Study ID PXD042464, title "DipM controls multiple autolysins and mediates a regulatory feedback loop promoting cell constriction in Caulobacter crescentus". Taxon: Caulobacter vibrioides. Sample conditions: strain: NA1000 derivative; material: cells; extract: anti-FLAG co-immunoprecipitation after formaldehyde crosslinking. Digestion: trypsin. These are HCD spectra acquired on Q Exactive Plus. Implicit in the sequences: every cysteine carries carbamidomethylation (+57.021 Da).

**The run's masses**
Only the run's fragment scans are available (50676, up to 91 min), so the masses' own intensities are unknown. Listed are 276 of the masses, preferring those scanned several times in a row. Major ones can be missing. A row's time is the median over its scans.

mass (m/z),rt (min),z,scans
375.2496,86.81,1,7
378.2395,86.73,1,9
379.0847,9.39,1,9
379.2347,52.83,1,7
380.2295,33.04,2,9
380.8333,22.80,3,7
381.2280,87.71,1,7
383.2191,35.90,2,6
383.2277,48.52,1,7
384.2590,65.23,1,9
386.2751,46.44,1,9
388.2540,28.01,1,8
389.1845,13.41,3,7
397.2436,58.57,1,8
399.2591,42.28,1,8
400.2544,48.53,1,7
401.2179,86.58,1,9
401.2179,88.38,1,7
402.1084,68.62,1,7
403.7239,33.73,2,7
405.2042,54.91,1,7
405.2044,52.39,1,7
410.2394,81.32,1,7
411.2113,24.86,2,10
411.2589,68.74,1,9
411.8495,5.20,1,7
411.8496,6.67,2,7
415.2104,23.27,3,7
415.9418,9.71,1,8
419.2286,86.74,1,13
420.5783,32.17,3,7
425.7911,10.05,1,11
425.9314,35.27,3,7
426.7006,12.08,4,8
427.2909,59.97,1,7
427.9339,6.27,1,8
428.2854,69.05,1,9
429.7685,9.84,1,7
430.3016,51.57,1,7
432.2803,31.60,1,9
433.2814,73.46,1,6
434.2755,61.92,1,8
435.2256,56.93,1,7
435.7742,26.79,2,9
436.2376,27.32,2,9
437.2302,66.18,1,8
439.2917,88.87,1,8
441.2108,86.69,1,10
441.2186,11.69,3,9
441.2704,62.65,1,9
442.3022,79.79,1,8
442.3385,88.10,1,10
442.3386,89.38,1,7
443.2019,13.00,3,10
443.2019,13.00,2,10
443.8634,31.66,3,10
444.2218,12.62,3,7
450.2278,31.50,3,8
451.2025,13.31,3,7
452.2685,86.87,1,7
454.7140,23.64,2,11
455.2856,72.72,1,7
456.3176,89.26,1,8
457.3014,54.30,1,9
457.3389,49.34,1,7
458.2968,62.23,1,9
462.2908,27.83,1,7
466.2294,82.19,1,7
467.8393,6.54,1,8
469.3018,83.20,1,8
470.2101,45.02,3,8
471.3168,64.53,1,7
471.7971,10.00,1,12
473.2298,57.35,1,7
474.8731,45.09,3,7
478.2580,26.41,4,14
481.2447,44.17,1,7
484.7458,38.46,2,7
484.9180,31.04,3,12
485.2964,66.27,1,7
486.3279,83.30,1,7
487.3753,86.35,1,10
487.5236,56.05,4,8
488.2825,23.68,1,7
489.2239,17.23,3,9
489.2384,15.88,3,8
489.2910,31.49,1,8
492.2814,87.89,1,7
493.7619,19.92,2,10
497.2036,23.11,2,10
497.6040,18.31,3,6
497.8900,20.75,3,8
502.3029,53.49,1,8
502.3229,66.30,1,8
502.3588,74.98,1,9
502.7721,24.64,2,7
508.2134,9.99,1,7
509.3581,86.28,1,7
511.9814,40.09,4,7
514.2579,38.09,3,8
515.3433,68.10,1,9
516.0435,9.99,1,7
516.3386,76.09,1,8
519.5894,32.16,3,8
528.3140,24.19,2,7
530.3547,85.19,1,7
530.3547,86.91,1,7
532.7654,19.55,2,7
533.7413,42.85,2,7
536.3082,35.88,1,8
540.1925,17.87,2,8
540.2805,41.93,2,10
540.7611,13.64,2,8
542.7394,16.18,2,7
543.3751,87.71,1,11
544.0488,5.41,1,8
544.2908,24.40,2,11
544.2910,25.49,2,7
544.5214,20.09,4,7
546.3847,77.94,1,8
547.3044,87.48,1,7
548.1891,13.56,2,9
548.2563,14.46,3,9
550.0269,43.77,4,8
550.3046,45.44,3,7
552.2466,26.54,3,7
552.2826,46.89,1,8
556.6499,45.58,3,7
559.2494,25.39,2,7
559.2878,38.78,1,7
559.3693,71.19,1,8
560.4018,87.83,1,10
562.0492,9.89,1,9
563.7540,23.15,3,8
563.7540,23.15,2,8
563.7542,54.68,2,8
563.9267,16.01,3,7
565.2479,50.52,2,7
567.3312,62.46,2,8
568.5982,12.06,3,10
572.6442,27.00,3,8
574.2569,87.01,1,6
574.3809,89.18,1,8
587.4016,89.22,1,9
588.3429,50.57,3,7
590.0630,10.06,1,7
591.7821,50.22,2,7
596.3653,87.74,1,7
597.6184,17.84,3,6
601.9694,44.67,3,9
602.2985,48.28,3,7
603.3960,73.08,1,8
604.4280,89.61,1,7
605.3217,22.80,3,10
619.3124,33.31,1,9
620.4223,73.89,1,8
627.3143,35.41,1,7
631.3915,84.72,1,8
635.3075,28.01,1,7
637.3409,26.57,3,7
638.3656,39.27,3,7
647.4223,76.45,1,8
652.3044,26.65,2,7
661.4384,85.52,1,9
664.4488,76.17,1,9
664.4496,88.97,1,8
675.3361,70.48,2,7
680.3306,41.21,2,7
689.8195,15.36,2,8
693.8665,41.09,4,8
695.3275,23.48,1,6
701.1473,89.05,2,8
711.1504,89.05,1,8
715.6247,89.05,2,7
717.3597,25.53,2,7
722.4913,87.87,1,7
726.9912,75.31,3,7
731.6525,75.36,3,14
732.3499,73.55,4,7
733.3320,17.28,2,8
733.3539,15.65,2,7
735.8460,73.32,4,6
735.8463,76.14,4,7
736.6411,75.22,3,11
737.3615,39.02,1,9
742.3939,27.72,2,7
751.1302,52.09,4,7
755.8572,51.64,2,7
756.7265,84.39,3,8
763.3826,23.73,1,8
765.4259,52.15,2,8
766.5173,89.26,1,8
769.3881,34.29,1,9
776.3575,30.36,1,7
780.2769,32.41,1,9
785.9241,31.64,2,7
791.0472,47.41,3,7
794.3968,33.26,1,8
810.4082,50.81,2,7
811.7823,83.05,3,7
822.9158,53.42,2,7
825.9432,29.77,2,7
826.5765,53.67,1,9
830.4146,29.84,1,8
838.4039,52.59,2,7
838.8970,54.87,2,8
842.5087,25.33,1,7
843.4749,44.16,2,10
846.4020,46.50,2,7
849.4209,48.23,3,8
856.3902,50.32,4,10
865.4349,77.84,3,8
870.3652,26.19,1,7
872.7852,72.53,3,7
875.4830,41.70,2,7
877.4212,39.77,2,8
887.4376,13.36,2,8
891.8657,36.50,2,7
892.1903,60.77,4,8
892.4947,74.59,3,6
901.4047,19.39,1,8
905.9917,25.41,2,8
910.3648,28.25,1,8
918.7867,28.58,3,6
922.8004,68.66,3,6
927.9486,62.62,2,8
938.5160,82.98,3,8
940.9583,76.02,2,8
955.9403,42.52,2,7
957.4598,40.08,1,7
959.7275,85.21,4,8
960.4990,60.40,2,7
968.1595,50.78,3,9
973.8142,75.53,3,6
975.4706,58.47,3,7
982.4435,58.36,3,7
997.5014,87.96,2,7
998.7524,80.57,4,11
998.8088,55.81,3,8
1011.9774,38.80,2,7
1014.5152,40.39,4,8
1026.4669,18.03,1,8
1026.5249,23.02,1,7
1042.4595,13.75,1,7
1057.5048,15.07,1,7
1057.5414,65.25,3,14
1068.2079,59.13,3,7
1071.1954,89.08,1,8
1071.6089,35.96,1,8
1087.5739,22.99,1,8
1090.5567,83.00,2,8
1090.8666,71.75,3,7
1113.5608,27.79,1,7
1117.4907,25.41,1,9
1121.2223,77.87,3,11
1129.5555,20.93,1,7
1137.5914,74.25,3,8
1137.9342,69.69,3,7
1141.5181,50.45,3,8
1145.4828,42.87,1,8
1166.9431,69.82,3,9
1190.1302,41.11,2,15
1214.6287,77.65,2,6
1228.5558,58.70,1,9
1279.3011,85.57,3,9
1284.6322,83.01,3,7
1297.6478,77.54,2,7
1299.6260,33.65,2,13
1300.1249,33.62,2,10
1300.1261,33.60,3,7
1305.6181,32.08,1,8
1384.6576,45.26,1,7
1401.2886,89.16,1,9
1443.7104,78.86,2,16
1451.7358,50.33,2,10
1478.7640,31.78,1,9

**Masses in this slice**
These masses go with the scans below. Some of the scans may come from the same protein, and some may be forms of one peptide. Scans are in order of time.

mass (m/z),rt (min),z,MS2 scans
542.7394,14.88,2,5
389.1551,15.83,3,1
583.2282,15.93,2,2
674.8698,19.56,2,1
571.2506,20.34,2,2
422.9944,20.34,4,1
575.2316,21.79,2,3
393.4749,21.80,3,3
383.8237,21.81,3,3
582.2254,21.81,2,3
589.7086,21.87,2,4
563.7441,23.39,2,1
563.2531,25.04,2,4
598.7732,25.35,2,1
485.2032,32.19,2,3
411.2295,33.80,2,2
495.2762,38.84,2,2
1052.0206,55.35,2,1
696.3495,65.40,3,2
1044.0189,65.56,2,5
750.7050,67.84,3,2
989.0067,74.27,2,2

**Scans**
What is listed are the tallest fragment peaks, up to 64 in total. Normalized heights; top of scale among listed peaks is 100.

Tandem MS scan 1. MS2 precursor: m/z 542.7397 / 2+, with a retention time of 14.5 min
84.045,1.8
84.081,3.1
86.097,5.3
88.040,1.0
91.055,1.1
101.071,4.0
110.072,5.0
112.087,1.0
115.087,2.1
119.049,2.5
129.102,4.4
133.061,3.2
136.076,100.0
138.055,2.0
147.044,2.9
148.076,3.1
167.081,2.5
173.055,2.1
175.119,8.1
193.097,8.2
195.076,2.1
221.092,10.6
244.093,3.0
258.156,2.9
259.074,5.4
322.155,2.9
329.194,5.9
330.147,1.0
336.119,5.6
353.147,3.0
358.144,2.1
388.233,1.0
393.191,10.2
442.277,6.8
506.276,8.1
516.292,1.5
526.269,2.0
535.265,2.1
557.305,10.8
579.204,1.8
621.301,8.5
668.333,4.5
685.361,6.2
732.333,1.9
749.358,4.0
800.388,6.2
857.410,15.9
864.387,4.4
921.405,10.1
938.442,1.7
Leading candidate: YGDQDLAM[Oxidation]R, 99%
Protein: Soluble lytic murein transglycosylase SdpA (sdpA, A0A0H3C7P1)
Ion assignments: [(84.045, "imm. Q-NH3"), (86.097, "imm. L/I"), (88.040, "imm. D"), (101.071, "imm. Q"), (112.087, "imm. R-NH3"), (136.076, "imm. Y"), (173.055, "internal GD"), (175.119, "y1"), (193.097, "a2"), (221.092, "b2"), (244.093, "internal DQ"), (258.156, "y2-CH4SO"), (322.155, "y2"), (329.194, "y3-CH4SO"), (336.119, "b3"), (393.191, "y3"), (442.277, "y4-CH4SO"), (506.276, "y4"), (557.305, "y5-CH4SO"), (579.204, "b5"), (621.301, "y5"), (685.361, "y6-CH4SO"), (732.333, "y6-NH3"), (749.358, "y6"), (800.388, "y7-CH4SO"), (857.410, "y8-CH4SO"), (864.387, "y7"), (921.405, "y8")]

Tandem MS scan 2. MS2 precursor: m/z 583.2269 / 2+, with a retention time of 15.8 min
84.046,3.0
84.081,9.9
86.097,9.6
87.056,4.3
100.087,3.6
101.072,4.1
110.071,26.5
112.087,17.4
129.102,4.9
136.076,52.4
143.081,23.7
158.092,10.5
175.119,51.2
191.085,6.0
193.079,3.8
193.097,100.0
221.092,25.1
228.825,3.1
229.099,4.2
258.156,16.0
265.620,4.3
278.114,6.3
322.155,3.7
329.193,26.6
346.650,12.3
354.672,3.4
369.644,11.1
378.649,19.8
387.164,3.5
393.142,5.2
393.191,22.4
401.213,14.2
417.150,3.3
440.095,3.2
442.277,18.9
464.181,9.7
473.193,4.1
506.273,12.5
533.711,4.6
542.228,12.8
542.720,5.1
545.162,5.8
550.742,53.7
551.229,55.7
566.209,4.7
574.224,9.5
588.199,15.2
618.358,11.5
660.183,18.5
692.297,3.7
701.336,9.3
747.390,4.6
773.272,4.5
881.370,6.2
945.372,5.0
Leading candidate: no peptide assigned

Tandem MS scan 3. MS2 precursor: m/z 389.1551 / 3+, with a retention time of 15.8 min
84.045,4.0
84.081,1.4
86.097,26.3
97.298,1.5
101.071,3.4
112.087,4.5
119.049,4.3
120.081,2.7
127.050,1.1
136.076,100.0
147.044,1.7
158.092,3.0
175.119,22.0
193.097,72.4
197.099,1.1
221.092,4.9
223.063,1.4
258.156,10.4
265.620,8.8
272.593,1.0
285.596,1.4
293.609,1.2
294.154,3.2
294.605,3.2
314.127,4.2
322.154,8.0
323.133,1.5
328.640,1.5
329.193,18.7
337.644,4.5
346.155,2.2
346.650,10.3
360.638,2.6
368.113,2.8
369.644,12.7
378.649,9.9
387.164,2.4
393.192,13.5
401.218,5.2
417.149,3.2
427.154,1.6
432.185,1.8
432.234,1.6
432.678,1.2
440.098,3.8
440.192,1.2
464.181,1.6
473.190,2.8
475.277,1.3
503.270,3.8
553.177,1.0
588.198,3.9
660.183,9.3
Compared with scan 1, this peptide measures about 80.98 Da heavier. The peaks in common include that scan's y1, y2 and y3. Shifted by that mass: that scan's b5 to 660.183 (b6 here).
Leading candidate: GYGDQDLAM[Oxidation]R with an aluminium ion in place of three protons (+23.958 Da); the site is not settled, 90%
Protein: Soluble lytic murein transglycosylase SdpA (sdpA, A0A0H3C7P1)
Ion assignments: [(84.045, "imm. Q-NH3"), (86.097, "imm. L/I"), (101.071, "imm. Q"), (112.087, "imm. R-NH3"), (136.076, "imm. Y"), (158.092, "y1-NH3"), (175.119, "y1"), (193.097, "a2"), (197.099, "y3²⁺"), (221.092, "b2"), (258.156, "y2-CH4SO"), (314.127, "y5-H2O²⁺"), (322.154, "y2"), (323.133, "y5²⁺"), (329.193, "y3-CH4SO"), (378.649, "y6-NH3²⁺"), (387.164, "y6²⁺"), (393.192, "y3"), (440.098, "internal GDQD[Cation:Al]"), (464.181, "y8-H2O²⁺"), (473.190, "y8²⁺"), (660.183, "b6")]

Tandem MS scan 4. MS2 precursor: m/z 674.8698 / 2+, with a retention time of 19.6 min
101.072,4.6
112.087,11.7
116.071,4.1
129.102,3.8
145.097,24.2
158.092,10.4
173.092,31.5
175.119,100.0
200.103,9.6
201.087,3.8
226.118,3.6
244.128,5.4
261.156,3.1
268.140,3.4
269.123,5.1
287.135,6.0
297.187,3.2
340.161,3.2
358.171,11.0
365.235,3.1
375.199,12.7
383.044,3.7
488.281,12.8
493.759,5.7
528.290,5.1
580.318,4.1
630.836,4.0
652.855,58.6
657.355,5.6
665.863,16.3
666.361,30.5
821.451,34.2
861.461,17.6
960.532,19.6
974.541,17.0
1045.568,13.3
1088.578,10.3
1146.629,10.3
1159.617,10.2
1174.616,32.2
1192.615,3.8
Leading candidate: TAAQRGYILAER, 99%
Protein: Soluble lytic murein transglycosylase SdpA (sdpA, A0A0H3C7P1)
Ion assignments: [(101.072, "imm. Q"), (112.087, "imm. R-NH3"), (145.097, "a2"), (158.092, "y1-NH3"), (173.092, "b2"), (175.119, "y1"), (200.103, "internal AQ"), (201.087, "internal AE"), (226.118, "b3-H2O"), (244.128, "b3"), (287.135, "y2-NH3"), (358.171, "y3-NH3"), (375.199, "y3"), (488.281, "y4"), (528.290, "b5"), (580.318, "y10-NH3²⁺"), (665.863, "parent-H2O²⁺"), (666.361, "parent-NH3²⁺"), (821.451, "y7"), (861.461, "b8"), (960.532, "y8-NH3"), (974.541, "b9"), (1045.568, "b10"), (1088.578, "y9-NH3"), (1146.629, "a11"), (1159.617, "y10-NH3"), (1174.616, "b11")]

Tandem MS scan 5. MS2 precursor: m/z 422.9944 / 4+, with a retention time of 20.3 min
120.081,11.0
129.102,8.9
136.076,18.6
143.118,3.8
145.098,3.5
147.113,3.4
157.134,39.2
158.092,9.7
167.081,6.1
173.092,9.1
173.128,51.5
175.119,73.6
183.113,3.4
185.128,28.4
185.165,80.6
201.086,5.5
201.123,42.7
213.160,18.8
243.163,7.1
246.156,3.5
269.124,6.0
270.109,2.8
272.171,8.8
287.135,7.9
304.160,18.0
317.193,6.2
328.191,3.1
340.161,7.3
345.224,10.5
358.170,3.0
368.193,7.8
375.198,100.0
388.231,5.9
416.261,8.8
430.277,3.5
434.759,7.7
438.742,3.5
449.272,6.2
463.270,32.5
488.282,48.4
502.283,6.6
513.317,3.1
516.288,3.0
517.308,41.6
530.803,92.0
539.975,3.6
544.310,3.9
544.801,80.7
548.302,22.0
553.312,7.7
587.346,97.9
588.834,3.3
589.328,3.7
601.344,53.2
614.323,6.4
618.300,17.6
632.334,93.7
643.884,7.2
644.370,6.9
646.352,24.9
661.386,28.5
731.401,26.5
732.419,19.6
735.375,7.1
Against scan 4, the neutral mass is about 340.22 Da heavier. Shared peaks include scan 4's y1, y3 and y4. Shifted by that mass: scan 4's b2 to 513.317 (b5 here).
Leading candidate: AIRTAAQRGYILAER, 99%
Protein: Soluble lytic murein transglycosylase SdpA (sdpA, A0A0H3C7P1)
Ion assignments: [(136.076, "imm. Y"), (157.134, "a2"), (158.092, "y1-NH3"), (175.119, "y1"), (185.128, "b2"), (287.135, "y2-NH3"), (304.160, "y2"), (358.170, "y3-NH3"), (375.198, "y3"), (434.759, "b8²⁺"), (463.270, "b9²⁺"), (488.282, "y4"), (502.283, "y13³⁺"), (513.317, "b5"), (539.975, "y14³⁺"), (544.801, "b10²⁺"), (553.312, "y9²⁺"), (588.834, "y10²⁺"), (601.344, "b11²⁺")]

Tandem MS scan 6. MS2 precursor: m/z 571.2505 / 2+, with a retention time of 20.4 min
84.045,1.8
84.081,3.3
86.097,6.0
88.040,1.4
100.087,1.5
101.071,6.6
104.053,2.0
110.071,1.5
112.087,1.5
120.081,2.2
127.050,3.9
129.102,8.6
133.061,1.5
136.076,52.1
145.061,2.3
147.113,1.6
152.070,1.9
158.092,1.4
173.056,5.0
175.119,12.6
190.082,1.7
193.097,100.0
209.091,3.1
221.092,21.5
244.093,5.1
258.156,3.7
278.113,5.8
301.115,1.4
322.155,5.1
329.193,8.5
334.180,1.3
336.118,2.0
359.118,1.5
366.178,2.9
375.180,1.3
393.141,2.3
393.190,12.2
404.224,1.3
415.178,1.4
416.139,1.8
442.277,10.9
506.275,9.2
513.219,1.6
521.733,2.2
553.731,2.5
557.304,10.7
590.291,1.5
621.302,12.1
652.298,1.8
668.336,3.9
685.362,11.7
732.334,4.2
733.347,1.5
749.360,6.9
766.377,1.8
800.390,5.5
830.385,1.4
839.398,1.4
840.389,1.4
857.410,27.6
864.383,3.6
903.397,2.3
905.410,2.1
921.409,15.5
Relative to scan 3, this peptide measures about 23.96 Da lighter. The peaks in common include scan 3's b2, y1, y2 and y3. Shifted by that mass, divided by the ion's charge: scan 3's y6²⁺ to 375.180.
Leading candidate: GYGDQDLAM[Oxidation]R, 99%
Protein: Soluble lytic murein transglycosylase SdpA (sdpA, A0A0H3C7P1)
Ion assignments: [(84.045, "imm. Q-NH3"), (86.097, "imm. L/I"), (88.040, "imm. D"), (101.071, "imm. Q"), (104.053, "imm. M"), (112.087, "imm. R-NH3"), (136.076, "imm. Y"), (145.061, "internal GD-CO"), (158.092, "y1-NH3"), (173.056, "internal GD"), (175.119, "y1"), (193.097, "a2"), (221.092, "b2"), (244.093, "internal DQ"), (258.156, "y2-CH4SO"), (278.113, "b3"), (301.115, "internal GDQ"), (322.155, "y2"), (329.193, "y3-CH4SO"), (336.118, "internal YGD"), (359.118, "internal DQD"), (366.178, "y6-H2O²⁺"), (375.180, "y6²⁺"), (393.141, "b4"), (393.190, "y3"), (416.139, "internal GDQD"), (442.277, "y4-CH4SO"), (506.275, "y4"), (557.304, "y5-CH4SO"), (621.302, "y5"), (685.362, "y6-CH4SO"), (732.334, "y6-NH3"), (749.360, "y6"), (800.390, "y7-CH4SO"), (857.410, "y8-CH4SO"), (864.383, "y7"), (903.397, "y8-H2O"), (921.409, "y8")]

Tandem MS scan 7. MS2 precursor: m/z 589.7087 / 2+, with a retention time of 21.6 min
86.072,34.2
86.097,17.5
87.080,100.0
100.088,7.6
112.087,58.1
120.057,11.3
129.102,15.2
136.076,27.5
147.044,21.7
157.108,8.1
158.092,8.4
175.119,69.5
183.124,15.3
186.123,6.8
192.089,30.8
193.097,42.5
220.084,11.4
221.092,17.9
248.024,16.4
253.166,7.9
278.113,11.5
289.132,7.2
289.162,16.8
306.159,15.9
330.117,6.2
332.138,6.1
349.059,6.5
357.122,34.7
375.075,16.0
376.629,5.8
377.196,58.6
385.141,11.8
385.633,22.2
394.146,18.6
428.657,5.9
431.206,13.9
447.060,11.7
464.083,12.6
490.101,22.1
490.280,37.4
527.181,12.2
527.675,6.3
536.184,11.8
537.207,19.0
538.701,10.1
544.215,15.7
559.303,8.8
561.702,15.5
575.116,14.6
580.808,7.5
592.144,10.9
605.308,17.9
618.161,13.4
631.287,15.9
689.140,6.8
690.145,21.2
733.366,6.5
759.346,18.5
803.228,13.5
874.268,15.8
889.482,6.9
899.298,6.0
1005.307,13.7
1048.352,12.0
Relative to scan 6, this peptide measures about 36.92 Da heavier. Shared peaks include that scan's b2, b3 and y1.
Leading candidate: GYGDQDLAMR plus an iron(III) ion in place of three protons (+52.911 Da), site not determined, 90%
Protein: Soluble lytic murein transglycosylase SdpA (sdpA, A0A0H3C7P1)
Ion assignments: [(86.097, "imm. L/I"), (112.087, "imm. R-NH3"), (136.076, "imm. Y"), (157.108, "y1-H2O"), (158.092, "y1-NH3"), (175.119, "y1"), (193.097, "a2"), (221.092, "b2"), (278.113, "b3"), (289.132, "y2-NH3"), (306.159, "y2"), (377.196, "y3"), (490.280, "y4"), (605.308, "y5"), (689.140, "b6"), (733.366, "y6")]

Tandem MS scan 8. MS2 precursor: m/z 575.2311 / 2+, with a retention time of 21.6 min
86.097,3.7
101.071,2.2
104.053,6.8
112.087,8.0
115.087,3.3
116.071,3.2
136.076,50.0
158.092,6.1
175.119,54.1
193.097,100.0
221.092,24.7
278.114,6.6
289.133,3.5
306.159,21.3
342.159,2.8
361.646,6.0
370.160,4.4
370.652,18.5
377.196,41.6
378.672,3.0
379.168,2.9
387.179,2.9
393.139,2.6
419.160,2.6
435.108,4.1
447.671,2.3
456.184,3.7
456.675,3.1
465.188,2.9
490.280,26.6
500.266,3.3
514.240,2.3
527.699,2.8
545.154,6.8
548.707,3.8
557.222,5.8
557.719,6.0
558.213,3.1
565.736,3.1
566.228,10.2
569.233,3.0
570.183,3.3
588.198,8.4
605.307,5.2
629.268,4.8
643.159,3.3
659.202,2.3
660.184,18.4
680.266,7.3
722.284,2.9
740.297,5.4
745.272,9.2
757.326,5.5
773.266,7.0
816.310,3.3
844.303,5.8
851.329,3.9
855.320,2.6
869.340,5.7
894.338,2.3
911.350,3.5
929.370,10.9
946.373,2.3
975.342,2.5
Leading candidate: no reliable match

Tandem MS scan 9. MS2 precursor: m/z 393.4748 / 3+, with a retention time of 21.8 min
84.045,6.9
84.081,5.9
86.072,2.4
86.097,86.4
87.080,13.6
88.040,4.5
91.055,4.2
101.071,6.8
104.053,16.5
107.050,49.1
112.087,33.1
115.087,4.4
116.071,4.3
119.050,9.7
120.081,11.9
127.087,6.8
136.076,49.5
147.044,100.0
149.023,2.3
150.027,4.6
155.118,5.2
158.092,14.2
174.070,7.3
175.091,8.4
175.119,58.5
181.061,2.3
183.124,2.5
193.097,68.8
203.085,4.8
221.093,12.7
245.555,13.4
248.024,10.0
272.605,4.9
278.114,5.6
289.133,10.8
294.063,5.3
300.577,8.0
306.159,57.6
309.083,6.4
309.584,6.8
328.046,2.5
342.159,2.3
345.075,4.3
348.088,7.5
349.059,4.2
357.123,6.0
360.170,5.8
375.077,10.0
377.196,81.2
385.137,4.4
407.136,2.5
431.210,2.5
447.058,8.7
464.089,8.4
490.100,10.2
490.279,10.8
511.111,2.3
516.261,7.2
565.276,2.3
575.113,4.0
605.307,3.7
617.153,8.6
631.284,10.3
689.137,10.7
Same neutral mass as scan 7, at another charge and at about the same time. Recurring here: scan 7's b2, b3, b6, y1, y2, y3, y4 and y5.
Leading candidate: GYGDQDLAMR, carrying an iron(III) ion in place of three protons (+52.911 Da) at an undetermined site, 90%
Protein: Soluble lytic murein transglycosylase SdpA (sdpA, A0A0H3C7P1)
Ion assignments: [(84.045, "imm. Q-NH3"), (86.097, "imm. L/I"), (88.040, "imm. D"), (101.071, "imm. Q"), (104.053, "imm. M"), (112.087, "imm. R-NH3"), (136.076, "imm. Y"), (158.092, "y1-NH3"), (175.091, "internal AM-CO"), (175.119, "y1"), (193.097, "a2"), (203.085, "internal AM"), (221.093, "b2"), (278.114, "b3"), (289.133, "y2-NH3"), (306.159, "y2"), (360.170, "y3-NH3"), (377.196, "y3"), (490.279, "y4"), (605.307, "y5"), (689.137, "b6")]

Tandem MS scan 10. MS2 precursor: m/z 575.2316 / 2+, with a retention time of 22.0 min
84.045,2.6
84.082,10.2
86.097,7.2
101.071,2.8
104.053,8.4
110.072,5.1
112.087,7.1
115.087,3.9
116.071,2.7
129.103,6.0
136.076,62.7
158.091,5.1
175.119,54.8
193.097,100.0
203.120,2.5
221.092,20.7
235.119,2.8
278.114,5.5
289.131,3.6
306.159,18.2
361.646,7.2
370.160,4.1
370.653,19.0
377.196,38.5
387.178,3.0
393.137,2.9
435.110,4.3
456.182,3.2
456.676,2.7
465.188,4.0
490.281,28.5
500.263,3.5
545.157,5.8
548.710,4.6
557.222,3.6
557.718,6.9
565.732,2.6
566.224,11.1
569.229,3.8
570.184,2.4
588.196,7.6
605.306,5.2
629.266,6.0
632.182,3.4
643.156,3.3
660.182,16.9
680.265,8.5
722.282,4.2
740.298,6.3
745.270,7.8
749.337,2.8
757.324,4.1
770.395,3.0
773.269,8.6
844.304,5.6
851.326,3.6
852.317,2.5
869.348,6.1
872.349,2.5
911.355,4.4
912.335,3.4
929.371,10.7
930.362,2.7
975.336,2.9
Relative to scan 3, the neutral mass is about 15.99 Da lighter. Recurring here: scan 3's b2, b6 and y1. Shifted by that mass, divided by the ion's charge: scan 3's y2 to 306.159, y3 to 377.196, y8²⁺ to 465.188.
Leading candidate: GYGDQDLAMR with an aluminium ion in place of three protons (+23.958 Da) (unlocalised), 90%
Protein: Soluble lytic murein transglycosylase SdpA (sdpA, A0A0H3C7P1)
Ion assignments: [(84.045, "imm. Q-NH3"), (86.097, "imm. L/I"), (101.071, "imm. Q"), (104.053, "imm. M"), (112.087, "imm. R-NH3"), (136.076, "imm. Y"), (158.091, "y1-NH3"), (175.119, "y1"), (193.097, "a2"), (221.092, "b2"), (278.114, "b3"), (289.131, "y2-NH3"), (306.159, "y2"), (370.160, "y6-H2O²⁺"), (370.653, "y6-NH3²⁺"), (377.196, "y3"), (393.137, "b4"), (456.182, "y8-H2O²⁺"), (456.676, "y8-NH3²⁺"), (465.188, "y8²⁺"), (490.281, "y4"), (566.224, "parent-H2O²⁺"), (629.266, "y5"), (643.156, "b6-NH3"), (660.182, "b6"), (740.298, "y6-NH3"), (745.270, "a7"), (757.324, "y6"), (773.269, "b7"), (844.304, "b8"), (872.349, "y7"), (911.355, "y8-H2O"), (929.371, "y8")]

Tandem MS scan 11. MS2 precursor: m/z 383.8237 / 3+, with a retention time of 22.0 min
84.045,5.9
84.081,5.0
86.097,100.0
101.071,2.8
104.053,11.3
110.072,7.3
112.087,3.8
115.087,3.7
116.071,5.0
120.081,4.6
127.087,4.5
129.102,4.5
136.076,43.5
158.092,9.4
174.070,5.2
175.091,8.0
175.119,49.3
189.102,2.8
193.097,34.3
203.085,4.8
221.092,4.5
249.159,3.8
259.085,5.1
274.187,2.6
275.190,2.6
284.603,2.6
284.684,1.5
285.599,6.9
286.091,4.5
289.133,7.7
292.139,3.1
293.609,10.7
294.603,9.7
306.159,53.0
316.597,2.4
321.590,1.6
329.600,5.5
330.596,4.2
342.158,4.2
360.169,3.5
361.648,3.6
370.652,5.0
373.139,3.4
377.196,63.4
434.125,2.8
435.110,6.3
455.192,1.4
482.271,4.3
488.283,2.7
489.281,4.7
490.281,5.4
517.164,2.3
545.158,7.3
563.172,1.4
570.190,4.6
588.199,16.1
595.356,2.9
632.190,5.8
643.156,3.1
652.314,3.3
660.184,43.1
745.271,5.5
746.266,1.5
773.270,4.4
The same neutral mass as scan 10, at another charge and at about the same time. A modification may sit on another residue here, which would move the fragments between the two sites. The peaks in common include scan 10's b2, b6, b7, y1, y2, y3 and y4.
Leading candidate: GYGDQDLAMR with an aluminium ion in place of three protons (+23.958 Da); the site is not settled, 90%
Protein: Soluble lytic murein transglycosylase SdpA (sdpA, A0A0H3C7P1)
Ion assignments: [(84.045, "imm. Q-NH3"), (86.097, "imm. L/I"), (101.071, "imm. Q"), (104.053, "imm. M"), (112.087, "imm. R-NH3"), (136.076, "imm. Y"), (158.092, "y1-NH3"), (175.091, "internal AM-CO"), (175.119, "y1"), (189.102, "y3²⁺"), (193.097, "a2"), (203.085, "internal AM"), (221.092, "b2"), (289.133, "y2-NH3"), (306.159, "y2"), (360.169, "y3-NH3"), (377.196, "y3"), (490.281, "y4"), (517.164, "a5"), (545.158, "b5"), (632.190, "a6"), (643.156, "b6-NH3"), (660.184, "b6"), (745.271, "a7"), (773.270, "b7")]

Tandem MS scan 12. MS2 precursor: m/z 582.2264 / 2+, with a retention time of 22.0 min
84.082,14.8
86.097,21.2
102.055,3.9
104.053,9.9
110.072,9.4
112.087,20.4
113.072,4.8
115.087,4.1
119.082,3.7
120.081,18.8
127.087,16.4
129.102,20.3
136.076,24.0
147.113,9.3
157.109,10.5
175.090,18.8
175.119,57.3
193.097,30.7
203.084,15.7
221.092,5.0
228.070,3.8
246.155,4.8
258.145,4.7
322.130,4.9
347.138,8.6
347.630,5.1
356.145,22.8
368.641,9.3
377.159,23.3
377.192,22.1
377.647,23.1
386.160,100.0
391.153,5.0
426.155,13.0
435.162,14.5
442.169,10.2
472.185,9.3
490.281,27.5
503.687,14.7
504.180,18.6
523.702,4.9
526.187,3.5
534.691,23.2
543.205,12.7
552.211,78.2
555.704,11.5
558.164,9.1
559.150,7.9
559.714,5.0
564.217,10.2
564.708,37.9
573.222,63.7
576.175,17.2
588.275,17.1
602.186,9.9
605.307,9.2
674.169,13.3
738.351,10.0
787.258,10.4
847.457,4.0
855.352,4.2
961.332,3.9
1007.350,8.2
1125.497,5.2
Against scan 11, this peptide measures about 13.99 Da heavier. Shared peaks include scan 11's b2, y1, y3 and y4. Shifted by that mass: that scan's b5 to 559.150, b6 to 674.169, b7 to 787.258.
Leading candidate: GYGDQDLAMR and a calcium ion in place of two protons (+37.947 Da), position not fixed by the fragments, 90%
Protein: Soluble lytic murein transglycosylase SdpA (sdpA, A0A0H3C7P1)
Ion assignments: [(86.097, "imm. L/I"), (104.053, "imm. M"), (112.087, "imm. R-NH3"), (136.076, "imm. Y"), (157.109, "y1-H2O"), (175.119, "y1"), (193.097, "a2"), (203.084, "b2-H2O"), (221.092, "b2"), (377.192, "y3"), (435.162, "y7-NH3²⁺"), (472.185, "y8²⁺"), (490.281, "y4"), (559.150, "b5"), (573.222, "parent-H2O²⁺"), (588.275, "y5-NH3"), (605.307, "y5"), (674.169, "b6"), (787.258, "b7")]

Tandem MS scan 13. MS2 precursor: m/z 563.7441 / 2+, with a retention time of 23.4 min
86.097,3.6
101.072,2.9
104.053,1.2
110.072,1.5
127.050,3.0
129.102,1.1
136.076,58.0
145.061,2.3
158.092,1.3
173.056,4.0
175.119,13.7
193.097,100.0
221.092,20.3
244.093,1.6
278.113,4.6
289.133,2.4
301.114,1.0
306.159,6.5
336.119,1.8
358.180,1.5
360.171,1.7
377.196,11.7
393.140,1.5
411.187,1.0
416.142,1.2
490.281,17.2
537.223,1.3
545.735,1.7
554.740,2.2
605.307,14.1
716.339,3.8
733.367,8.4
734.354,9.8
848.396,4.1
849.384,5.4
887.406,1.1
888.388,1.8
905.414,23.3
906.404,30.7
Compared with scan 6, this peptide measures about 15.01 Da lighter. The peaks in common include scan 6's b2, b3, b4 and y1. Shifted by that mass: that scan's y6 to 734.354, y7 to 849.384, y8 to 906.404.
Leading candidate: GYGDQ[Deamidated]DLAMR, 65% or GYGDQDLAMR at M+1, 30%
Protein: Soluble lytic murein transglycosylase SdpA (sdpA, A0A0H3C7P1)
Ion assignments for the leading candidate: [(86.097, "imm. L/I"), (104.053, "imm. M"), (136.076, "imm. Y"), (145.061, "internal GD-CO"), (158.092, "y1-NH3"), (173.056, "internal GD"), (175.119, "y1"), (193.097, "a2"), (221.092, "b2"), (278.113, "b3"), (289.133, "y2-NH3"), (306.159, "y2"), (336.119, "internal YGD"), (360.171, "y3-NH3"), (377.196, "y3"), (393.140, "b4"), (490.281, "y4"), (554.740, "parent-H2O²⁺"), (605.307, "y5"), (716.339, "y6-H2O"), (734.354, "y6"), (849.384, "y7"), (888.388, "y8-H2O"), (906.404, "y8")]

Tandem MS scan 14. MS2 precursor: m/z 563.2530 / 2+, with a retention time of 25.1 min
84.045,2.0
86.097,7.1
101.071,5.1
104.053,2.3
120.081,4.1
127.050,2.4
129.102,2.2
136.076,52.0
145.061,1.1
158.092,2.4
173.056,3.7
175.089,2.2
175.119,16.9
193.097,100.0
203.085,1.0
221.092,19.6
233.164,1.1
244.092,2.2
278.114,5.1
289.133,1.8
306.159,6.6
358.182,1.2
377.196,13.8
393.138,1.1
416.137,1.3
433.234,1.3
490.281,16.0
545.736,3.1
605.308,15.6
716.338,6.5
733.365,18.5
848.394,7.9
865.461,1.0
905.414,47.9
Against scan 6, this peptide measures about 15.99 Da lighter. The peaks in common include scan 6's b2, b3, b4 and y1. Moved by the same mass: scan 6's y2 to 306.159, y3 to 377.196, y4 to 490.281, y5 to 605.308, y6 to 733.365.
Leading candidate: GYGDQDLAMR, 99%
Protein: Soluble lytic murein transglycosylase SdpA (sdpA, A0A0H3C7P1)
Ion assignments: [(84.045, "imm. Q-NH3"), (86.097, "imm. L/I"), (101.071, "imm. Q"), (104.053, "imm. M"), (136.076, "imm. Y"), (145.061, "internal GD-CO"), (158.092, "y1-NH3"), (173.056, "internal GD"), (175.089, "internal AM-CO"), (175.119, "y1"), (193.097, "a2"), (203.085, "internal AM"), (221.092, "b2"), (244.092, "internal DQ"), (278.114, "b3"), (289.133, "y2-NH3"), (306.159, "y2"), (358.182, "y6-H2O²⁺"), (377.196, "y3"), (393.138, "b4"), (490.281, "y4"), (605.308, "y5"), (716.338, "y6-NH3"), (733.365, "y6"), (848.394, "y7"), (905.414, "y8")]

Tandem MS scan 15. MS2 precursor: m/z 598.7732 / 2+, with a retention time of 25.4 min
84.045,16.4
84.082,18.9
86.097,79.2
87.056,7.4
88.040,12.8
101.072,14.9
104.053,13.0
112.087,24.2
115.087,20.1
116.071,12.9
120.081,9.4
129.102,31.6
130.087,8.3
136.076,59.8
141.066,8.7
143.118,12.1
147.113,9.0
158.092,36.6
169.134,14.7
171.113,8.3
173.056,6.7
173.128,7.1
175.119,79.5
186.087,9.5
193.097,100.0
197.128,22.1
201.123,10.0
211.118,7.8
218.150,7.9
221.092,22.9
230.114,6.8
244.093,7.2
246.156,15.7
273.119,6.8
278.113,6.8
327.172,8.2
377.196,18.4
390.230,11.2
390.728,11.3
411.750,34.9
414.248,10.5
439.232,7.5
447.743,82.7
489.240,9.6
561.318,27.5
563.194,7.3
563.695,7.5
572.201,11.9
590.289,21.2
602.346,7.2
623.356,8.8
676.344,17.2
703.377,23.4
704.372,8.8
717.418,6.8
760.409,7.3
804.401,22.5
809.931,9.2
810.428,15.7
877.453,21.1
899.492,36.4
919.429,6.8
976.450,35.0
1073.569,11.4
Relative to scan 14, this peptide measures about 71.04 Da heavier. Shared peaks include that scan's b2 and b3. Moved by the same mass: scan 14's y1 to 246.156 (y2 here), y2 to 377.196 (y3 here), y4 to 561.318 (y5 here), y5 to 676.344 (y6 here), y6 to 804.401 (y7 here).
Leading candidate: GYGDQDLAMRA, 99%
Protein: Soluble lytic murein transglycosylase SdpA (sdpA, A0A0H3C7P1)
Ion assignments: [(84.045, "imm. Q-NH3"), (86.097, "imm. L/I"), (88.040, "imm. D"), (101.072, "imm. Q"), (104.053, "imm. M"), (112.087, "imm. R-NH3"), (136.076, "imm. Y"), (193.097, "a2"), (221.092, "b2"), (246.156, "y2"), (278.113, "b3"), (377.196, "y3"), (561.318, "y5"), (676.344, "y6"), (804.401, "y7"), (919.429, "y8"), (976.450, "y9")]

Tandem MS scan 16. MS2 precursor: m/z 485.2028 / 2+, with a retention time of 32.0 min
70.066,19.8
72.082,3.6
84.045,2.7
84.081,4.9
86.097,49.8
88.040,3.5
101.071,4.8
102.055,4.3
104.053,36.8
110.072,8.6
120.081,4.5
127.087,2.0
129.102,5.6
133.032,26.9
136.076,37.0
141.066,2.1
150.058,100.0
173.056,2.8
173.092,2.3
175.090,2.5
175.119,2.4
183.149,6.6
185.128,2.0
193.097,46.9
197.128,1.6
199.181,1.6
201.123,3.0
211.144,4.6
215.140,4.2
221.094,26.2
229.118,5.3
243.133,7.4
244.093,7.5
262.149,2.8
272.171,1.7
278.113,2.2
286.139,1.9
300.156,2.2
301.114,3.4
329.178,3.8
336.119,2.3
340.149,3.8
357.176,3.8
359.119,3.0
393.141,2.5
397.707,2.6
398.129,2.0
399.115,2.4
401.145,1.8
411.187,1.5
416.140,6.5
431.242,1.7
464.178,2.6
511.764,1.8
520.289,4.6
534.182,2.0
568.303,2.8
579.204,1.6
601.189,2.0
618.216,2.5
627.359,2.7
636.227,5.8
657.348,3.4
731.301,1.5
Against scan 14, this peptide measures about 156.10 Da lighter. Recurring here: that scan's b2, b3 and b4. Shifted by that mass: that scan's y2 to 150.058 (y1 here).
Leading candidate: GYGDQDLAM, 95%
Protein: Soluble lytic murein transglycosylase SdpA (sdpA, A0A0H3C7P1)
Ion assignments: [(84.045, "imm. Q-NH3"), (86.097, "imm. L/I"), (88.040, "imm. D"), (101.071, "imm. Q"), (104.053, "imm. M"), (136.076, "imm. Y"), (150.058, "y1"), (173.056, "internal GD"), (185.128, "internal LA"), (193.097, "a2"), (201.123, "internal DL-CO"), (221.094, "b2"), (229.118, "internal DL"), (244.093, "internal DQ"), (278.113, "b3"), (300.156, "internal DLA"), (301.114, "internal GDQ"), (336.119, "internal YGD"), (357.176, "internal QDL"), (359.119, "internal DQD"), (393.141, "b4"), (416.140, "internal GDQD"), (464.178, "internal YGDQ"), (618.216, "b6-H2O"), (636.227, "b6"), (731.301, "b7-H2O")]

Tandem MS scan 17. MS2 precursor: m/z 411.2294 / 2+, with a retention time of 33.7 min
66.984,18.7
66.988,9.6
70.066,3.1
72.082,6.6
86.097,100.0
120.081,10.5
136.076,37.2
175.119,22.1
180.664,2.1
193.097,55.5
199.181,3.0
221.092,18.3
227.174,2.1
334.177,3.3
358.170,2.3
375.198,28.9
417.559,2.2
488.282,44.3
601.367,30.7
Relative to scan 4, the neutral mass is about 527.28 Da lighter. Recurring here: scan 4's y1, y3 and y4. Shifted by that mass: that scan's b8 to 334.177 (b3 here).
Leading candidate: GYILAER, 98%
Protein: Soluble lytic murein transglycosylase SdpA (sdpA, A0A0H3C7P1)
Ion assignments: [(86.097, "imm. L/I"), (136.076, "imm. Y"), (175.119, "y1"), (193.097, "a2"), (199.181, "internal IL-CO"), (221.092, "b2"), (227.174, "internal IL"), (334.177, "b3"), (358.170, "y3-NH3"), (375.198, "y3"), (488.282, "y4"), (601.367, "y5")]

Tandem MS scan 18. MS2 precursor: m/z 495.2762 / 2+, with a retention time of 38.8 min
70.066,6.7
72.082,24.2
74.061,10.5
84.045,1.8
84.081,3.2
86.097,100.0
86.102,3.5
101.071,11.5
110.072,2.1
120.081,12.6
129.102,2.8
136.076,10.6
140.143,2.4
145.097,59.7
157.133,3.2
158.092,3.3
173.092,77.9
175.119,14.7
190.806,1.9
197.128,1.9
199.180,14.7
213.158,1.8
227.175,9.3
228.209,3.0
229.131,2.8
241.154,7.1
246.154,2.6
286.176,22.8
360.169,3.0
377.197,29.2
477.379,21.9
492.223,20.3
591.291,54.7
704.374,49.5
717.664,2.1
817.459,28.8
Leading candidate: TALLVDMAR, 99%
Protein: Soluble lytic murein transglycosylase SdpA (sdpA, A0A0H3C7P1)
Ion assignments: [(72.082, "imm. V"), (74.061, "a1"), (86.097, "imm. L/I"), (145.097, "a2"), (158.092, "y1-NH3"), (173.092, "b2"), (175.119, "y1"), (199.180, "internal LL-CO"), (213.158, "internal LV"), (227.175, "internal LL"), (229.131, "y2-NH3"), (246.154, "y2"), (286.176, "b3"), (360.169, "y3-NH3"), (377.197, "y3"), (492.223, "y4"), (591.291, "y5"), (704.374, "y6"), (817.459, "y7")]

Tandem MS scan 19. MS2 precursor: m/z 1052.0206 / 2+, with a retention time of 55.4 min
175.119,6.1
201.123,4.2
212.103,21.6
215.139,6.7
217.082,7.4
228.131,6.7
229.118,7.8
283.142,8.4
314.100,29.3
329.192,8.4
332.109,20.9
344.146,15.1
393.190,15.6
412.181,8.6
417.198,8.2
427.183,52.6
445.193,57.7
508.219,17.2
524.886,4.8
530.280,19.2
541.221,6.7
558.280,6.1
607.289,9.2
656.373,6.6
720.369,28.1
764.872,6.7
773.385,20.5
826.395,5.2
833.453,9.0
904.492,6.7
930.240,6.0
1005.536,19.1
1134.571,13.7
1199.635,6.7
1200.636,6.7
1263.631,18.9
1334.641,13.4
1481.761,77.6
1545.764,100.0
Leading candidate: IDDTLPNAEETALLVDM[Oxidation]AR, 99%
Protein: Soluble lytic murein transglycosylase SdpA (sdpA, A0A0H3C7P1)
Ion assignments: [(175.119, "y1"), (201.123, "a2"), (212.103, "internal PN"), (215.139, "internal TL"), (217.082, "internal DT"), (229.118, "b2"), (283.142, "internal PNA"), (314.100, "internal DDT-H2O"), (329.192, "y3-CH4SO"), (332.109, "internal DDT"), (344.146, "b3"), (393.190, "y3"), (412.181, "internal PNAE"), (417.198, "a4"), (427.183, "b4-H2O"), (445.193, "b4"), (508.219, "y4"), (530.280, "a5"), (541.221, "internal PNAEE"), (558.280, "b5"), (607.289, "y5"), (656.373, "y6-CH4SO"), (720.369, "y6"), (764.872, "y14-NH3²⁺"), (773.385, "y14²⁺"), (833.453, "y7"), (904.492, "y8"), (1005.536, "y9"), (1134.571, "y10"), (1263.631, "y11"), (1334.641, "y12"), (1481.761, "y14-CH4SO"), (1545.764, "y14")]

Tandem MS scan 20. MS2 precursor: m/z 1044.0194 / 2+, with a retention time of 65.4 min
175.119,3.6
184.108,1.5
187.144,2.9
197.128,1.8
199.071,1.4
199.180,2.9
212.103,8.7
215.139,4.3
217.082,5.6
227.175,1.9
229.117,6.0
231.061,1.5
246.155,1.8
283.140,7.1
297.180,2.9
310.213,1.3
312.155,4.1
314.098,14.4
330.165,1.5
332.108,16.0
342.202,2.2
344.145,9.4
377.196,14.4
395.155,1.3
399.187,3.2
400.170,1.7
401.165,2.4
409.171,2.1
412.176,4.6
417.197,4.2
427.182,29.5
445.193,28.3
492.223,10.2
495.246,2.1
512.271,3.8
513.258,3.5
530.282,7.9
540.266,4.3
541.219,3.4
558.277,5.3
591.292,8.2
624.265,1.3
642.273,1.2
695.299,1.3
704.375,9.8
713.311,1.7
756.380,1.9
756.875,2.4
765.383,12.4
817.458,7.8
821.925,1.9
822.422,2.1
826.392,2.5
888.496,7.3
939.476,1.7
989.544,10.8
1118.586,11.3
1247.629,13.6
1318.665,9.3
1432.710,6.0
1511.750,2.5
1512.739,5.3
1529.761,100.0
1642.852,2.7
Relative to scan 19, this peptide measures about 16.00 Da lighter. Shared peaks include that scan's b2, b3, b4, b5 and y1. Shifted by that mass: scan 19's y3 to 377.196, y4 to 492.223, y5 to 591.292, y6 to 704.375, y7 to 817.458.
Leading candidate: IDDTLPNAEETALLVDMAR, 99%
Protein: Soluble lytic murein transglycosylase SdpA (sdpA, A0A0H3C7P1)
Ion assignments: [(175.119, "y1"), (184.108, "internal PN-CO"), (187.144, "internal TL-CO"), (197.128, "internal TL-H2O"), (199.071, "internal DT-H2O"), (199.180, "internal LL-CO"), (212.103, "internal PN"), (215.139, "internal TL"), (217.082, "internal DT"), (227.175, "internal LL"), (229.117, "b2"), (231.061, "internal DD"), (246.155, "y2"), (283.140, "internal PNA"), (312.155, "internal DTL-H2O"), (314.098, "internal DDT-H2O"), (330.165, "internal DTL"), (332.108, "internal DDT"), (344.145, "b3"), (377.196, "y3"), (417.197, "a4"), (427.182, "b4-H2O"), (445.193, "b4"), (492.223, "y4"), (530.282, "a5"), (540.266, "b5-H2O"), (558.277, "b5"), (591.292, "y5"), (642.273, "internal PNAEET"), (704.375, "y6"), (756.380, "y14-H2O²⁺"), (756.875, "y14-NH3²⁺"), (765.383, "y14²⁺"), (817.458, "y7"), (821.925, "y15²⁺"), (822.422, "y15²⁺ 13C"), (888.496, "y8"), (989.544, "y9"), (1118.586, "y10"), (1247.629, "y11"), (1318.665, "y12"), (1432.710, "y13"), (1511.750, "y14-H2O"), (1512.739, "y14-NH3"), (1529.761, "y14"), (1642.852, "y15")]

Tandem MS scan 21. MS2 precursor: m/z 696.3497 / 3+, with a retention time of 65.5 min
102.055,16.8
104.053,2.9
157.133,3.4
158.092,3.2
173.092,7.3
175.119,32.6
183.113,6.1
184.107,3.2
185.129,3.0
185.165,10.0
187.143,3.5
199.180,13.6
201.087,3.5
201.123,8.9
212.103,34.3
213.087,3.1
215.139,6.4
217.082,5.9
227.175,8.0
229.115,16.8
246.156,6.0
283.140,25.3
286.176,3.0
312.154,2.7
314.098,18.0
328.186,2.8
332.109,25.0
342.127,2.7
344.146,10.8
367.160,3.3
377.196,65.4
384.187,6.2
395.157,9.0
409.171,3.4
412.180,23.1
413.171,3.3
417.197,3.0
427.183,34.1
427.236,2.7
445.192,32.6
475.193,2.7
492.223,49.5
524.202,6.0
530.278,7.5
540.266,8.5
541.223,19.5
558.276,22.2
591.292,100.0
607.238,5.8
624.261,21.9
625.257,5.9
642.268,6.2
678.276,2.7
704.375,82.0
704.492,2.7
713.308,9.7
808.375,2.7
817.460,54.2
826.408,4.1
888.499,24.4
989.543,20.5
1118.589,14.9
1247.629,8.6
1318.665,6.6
The same neutral mass as scan 20, in a different charge state and at about the same time. Recurring here: that scan's y5, y6, y7, y8, y9, y10, y11 and y12.
Leading candidate: IDDTLPNAEETALLVDMAR, 99%
Protein: Soluble lytic murein transglycosylase SdpA (sdpA, A0A0H3C7P1)
Ion assignments: [(102.055, "imm. E"), (104.053, "imm. M"), (157.133, "internal AL-CO"), (158.092, "y1-NH3"), (173.092, "internal TA"), (175.119, "y1"), (184.107, "internal PN-CO"), (185.129, "internal AL"), (187.143, "internal TL-CO"), (199.180, "internal LL-CO"), (201.087, "internal AE"), (201.123, "a2"), (212.103, "internal PN"), (215.139, "internal TL"), (217.082, "internal DT"), (227.175, "internal LL"), (229.115, "b2"), (246.156, "y2"), (283.140, "internal PNA"), (286.176, "internal TAL"), (314.098, "internal DDT-H2O"), (328.186, "internal LVD"), (332.109, "internal DDT"), (344.146, "b3"), (377.196, "y3"), (412.180, "internal PNAE"), (417.197, "a4"), (427.183, "b4-H2O"), (445.192, "b4"), (475.193, "y4-NH3"), (492.223, "y4"), (530.278, "a5"), (540.266, "b5-H2O"), (541.223, "internal PNAEE"), (558.276, "b5"), (591.292, "y5"), (642.268, "internal PNAEET"), (704.375, "y6"), (817.460, "y7"), (888.499, "y8"), (989.543, "y9"), (1118.589, "y10"), (1247.629, "y11"), (1318.665, "y12")]

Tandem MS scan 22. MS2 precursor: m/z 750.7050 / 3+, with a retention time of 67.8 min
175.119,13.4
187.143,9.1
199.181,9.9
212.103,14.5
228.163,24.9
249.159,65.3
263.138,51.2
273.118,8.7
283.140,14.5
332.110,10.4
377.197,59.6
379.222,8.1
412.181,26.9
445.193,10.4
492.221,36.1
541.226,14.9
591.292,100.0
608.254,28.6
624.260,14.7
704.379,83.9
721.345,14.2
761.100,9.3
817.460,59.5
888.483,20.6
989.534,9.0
Compared with scan 21, the neutral mass is about 163.07 Da heavier. Shared peaks include that scan's y1, y3, y4, y5, y6, y7, y8 and y9. Moved by the same mass: scan 21's b4 to 608.254 (b5 here), b5 to 721.345 (b6 here).
Leading candidate: YIDDTLPNAEETALLVDMAR, 99%
Protein: Soluble lytic murein transglycosylase SdpA (sdpA, A0A0H3C7P1)
Ion assignments: [(175.119, "y1"), (212.103, "internal PN"), (249.159, "a2"), (283.140, "internal PNA"), (332.110, "internal DDT"), (377.197, "y3"), (412.181, "internal PNAE"), (445.193, "internal IDDT"), (492.221, "y4"), (541.226, "internal PNAEE"), (591.292, "y5"), (608.254, "b5"), (704.379, "y6"), (721.345, "b6"), (817.460, "y7"), (888.483, "y8"), (989.534, "y9")]

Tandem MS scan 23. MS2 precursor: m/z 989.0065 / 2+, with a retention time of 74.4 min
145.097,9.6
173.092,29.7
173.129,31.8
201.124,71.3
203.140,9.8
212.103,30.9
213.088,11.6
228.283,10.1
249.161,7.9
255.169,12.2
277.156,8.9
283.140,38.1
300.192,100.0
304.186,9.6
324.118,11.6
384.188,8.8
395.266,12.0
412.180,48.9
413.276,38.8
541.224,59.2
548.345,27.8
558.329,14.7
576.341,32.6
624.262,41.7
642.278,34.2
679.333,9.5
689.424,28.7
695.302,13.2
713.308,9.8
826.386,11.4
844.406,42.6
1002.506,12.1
Leading candidate: SLVLYIDDTLPNAEETAL, 90%
Protein: Soluble lytic murein transglycosylase SdpA (sdpA, A0A0H3C7P1)
Ion assignments: [(145.097, "internal TA-CO"), (173.092, "internal TA"), (173.129, "a2"), (201.124, "b2"), (203.140, "y2"), (212.103, "internal PN"), (249.161, "internal LY-CO"), (277.156, "internal LY"), (283.140, "internal PNA"), (300.192, "b3"), (304.186, "y3"), (395.266, "b4-H2O"), (412.180, "internal PNAE"), (413.276, "b4"), (541.224, "internal PNAEE"), (548.345, "a5"), (558.329, "b5-H2O"), (576.341, "b5"), (642.278, "internal PNAEET"), (689.424, "b6"), (844.406, "y8"), (1002.506, "b9-H2O")]

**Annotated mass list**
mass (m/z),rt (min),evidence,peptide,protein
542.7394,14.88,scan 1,YGDQDLAM[Oxidation]R,sdpA
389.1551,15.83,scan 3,"GYGDQDLAM[Oxidation]R and an aluminium ion in place of three protons (+23.958 Da), position not fixed by the fragments",sdpA
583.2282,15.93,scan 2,unassigned,-
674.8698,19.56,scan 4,TAAQRGYILAER,sdpA
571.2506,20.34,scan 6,GYGDQDLAM[Oxidation]R,sdpA
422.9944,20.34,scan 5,AIRTAAQRGYILAER,sdpA
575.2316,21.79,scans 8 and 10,"GYGDQDLAMR, carrying an aluminium ion in place of three protons (+23.958 Da) at an undetermined site",sdpA
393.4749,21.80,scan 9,GYGDQDLAMR with an iron(III) ion in place of three protons (+52.911 Da) (unlocalised),sdpA
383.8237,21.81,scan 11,GYGDQDLAMR + an aluminium ion in place of three protons (+23.958 Da) (site open),sdpA
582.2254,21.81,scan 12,GYGDQDLAMR + a calcium ion in place of two protons (+37.947 Da) (site open),sdpA
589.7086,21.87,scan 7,"GYGDQDLAMR and an iron(III) ion in place of three protons (+52.911 Da), position not fixed by the fragments",sdpA
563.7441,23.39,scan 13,GYGDQ[Deamidated]DLAMR (uncertain),sdpA
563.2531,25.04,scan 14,GYGDQDLAMR,sdpA
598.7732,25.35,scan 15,GYGDQDLAMRA,sdpA
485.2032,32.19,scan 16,GYGDQDLAM,sdpA
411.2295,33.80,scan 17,GYILAER,sdpA
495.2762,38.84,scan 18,TALLVDMAR,sdpA
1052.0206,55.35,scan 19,IDDTLPNAEETALLVDM[Oxidation]AR,sdpA
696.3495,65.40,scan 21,IDDTLPNAEETALLVDMAR,sdpA
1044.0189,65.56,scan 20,IDDTLPNAEETALLVDMAR,sdpA
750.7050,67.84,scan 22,YIDDTLPNAEETALLVDMAR,sdpA
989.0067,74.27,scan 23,SLVLYIDDTLPNAEETAL,sdpA

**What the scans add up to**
- Scans 1, 3, 4, 5, 6, 7, 9, 10, 11, 12, 13, 14, 15, 16, 17, 18, 19, 20, 21, 22 and 23: 11 peptides of Soluble lytic murein transglycosylase SdpA (sdpA, A0A0H3C7P1). These scans cover residues 463-511 of its 699 residues.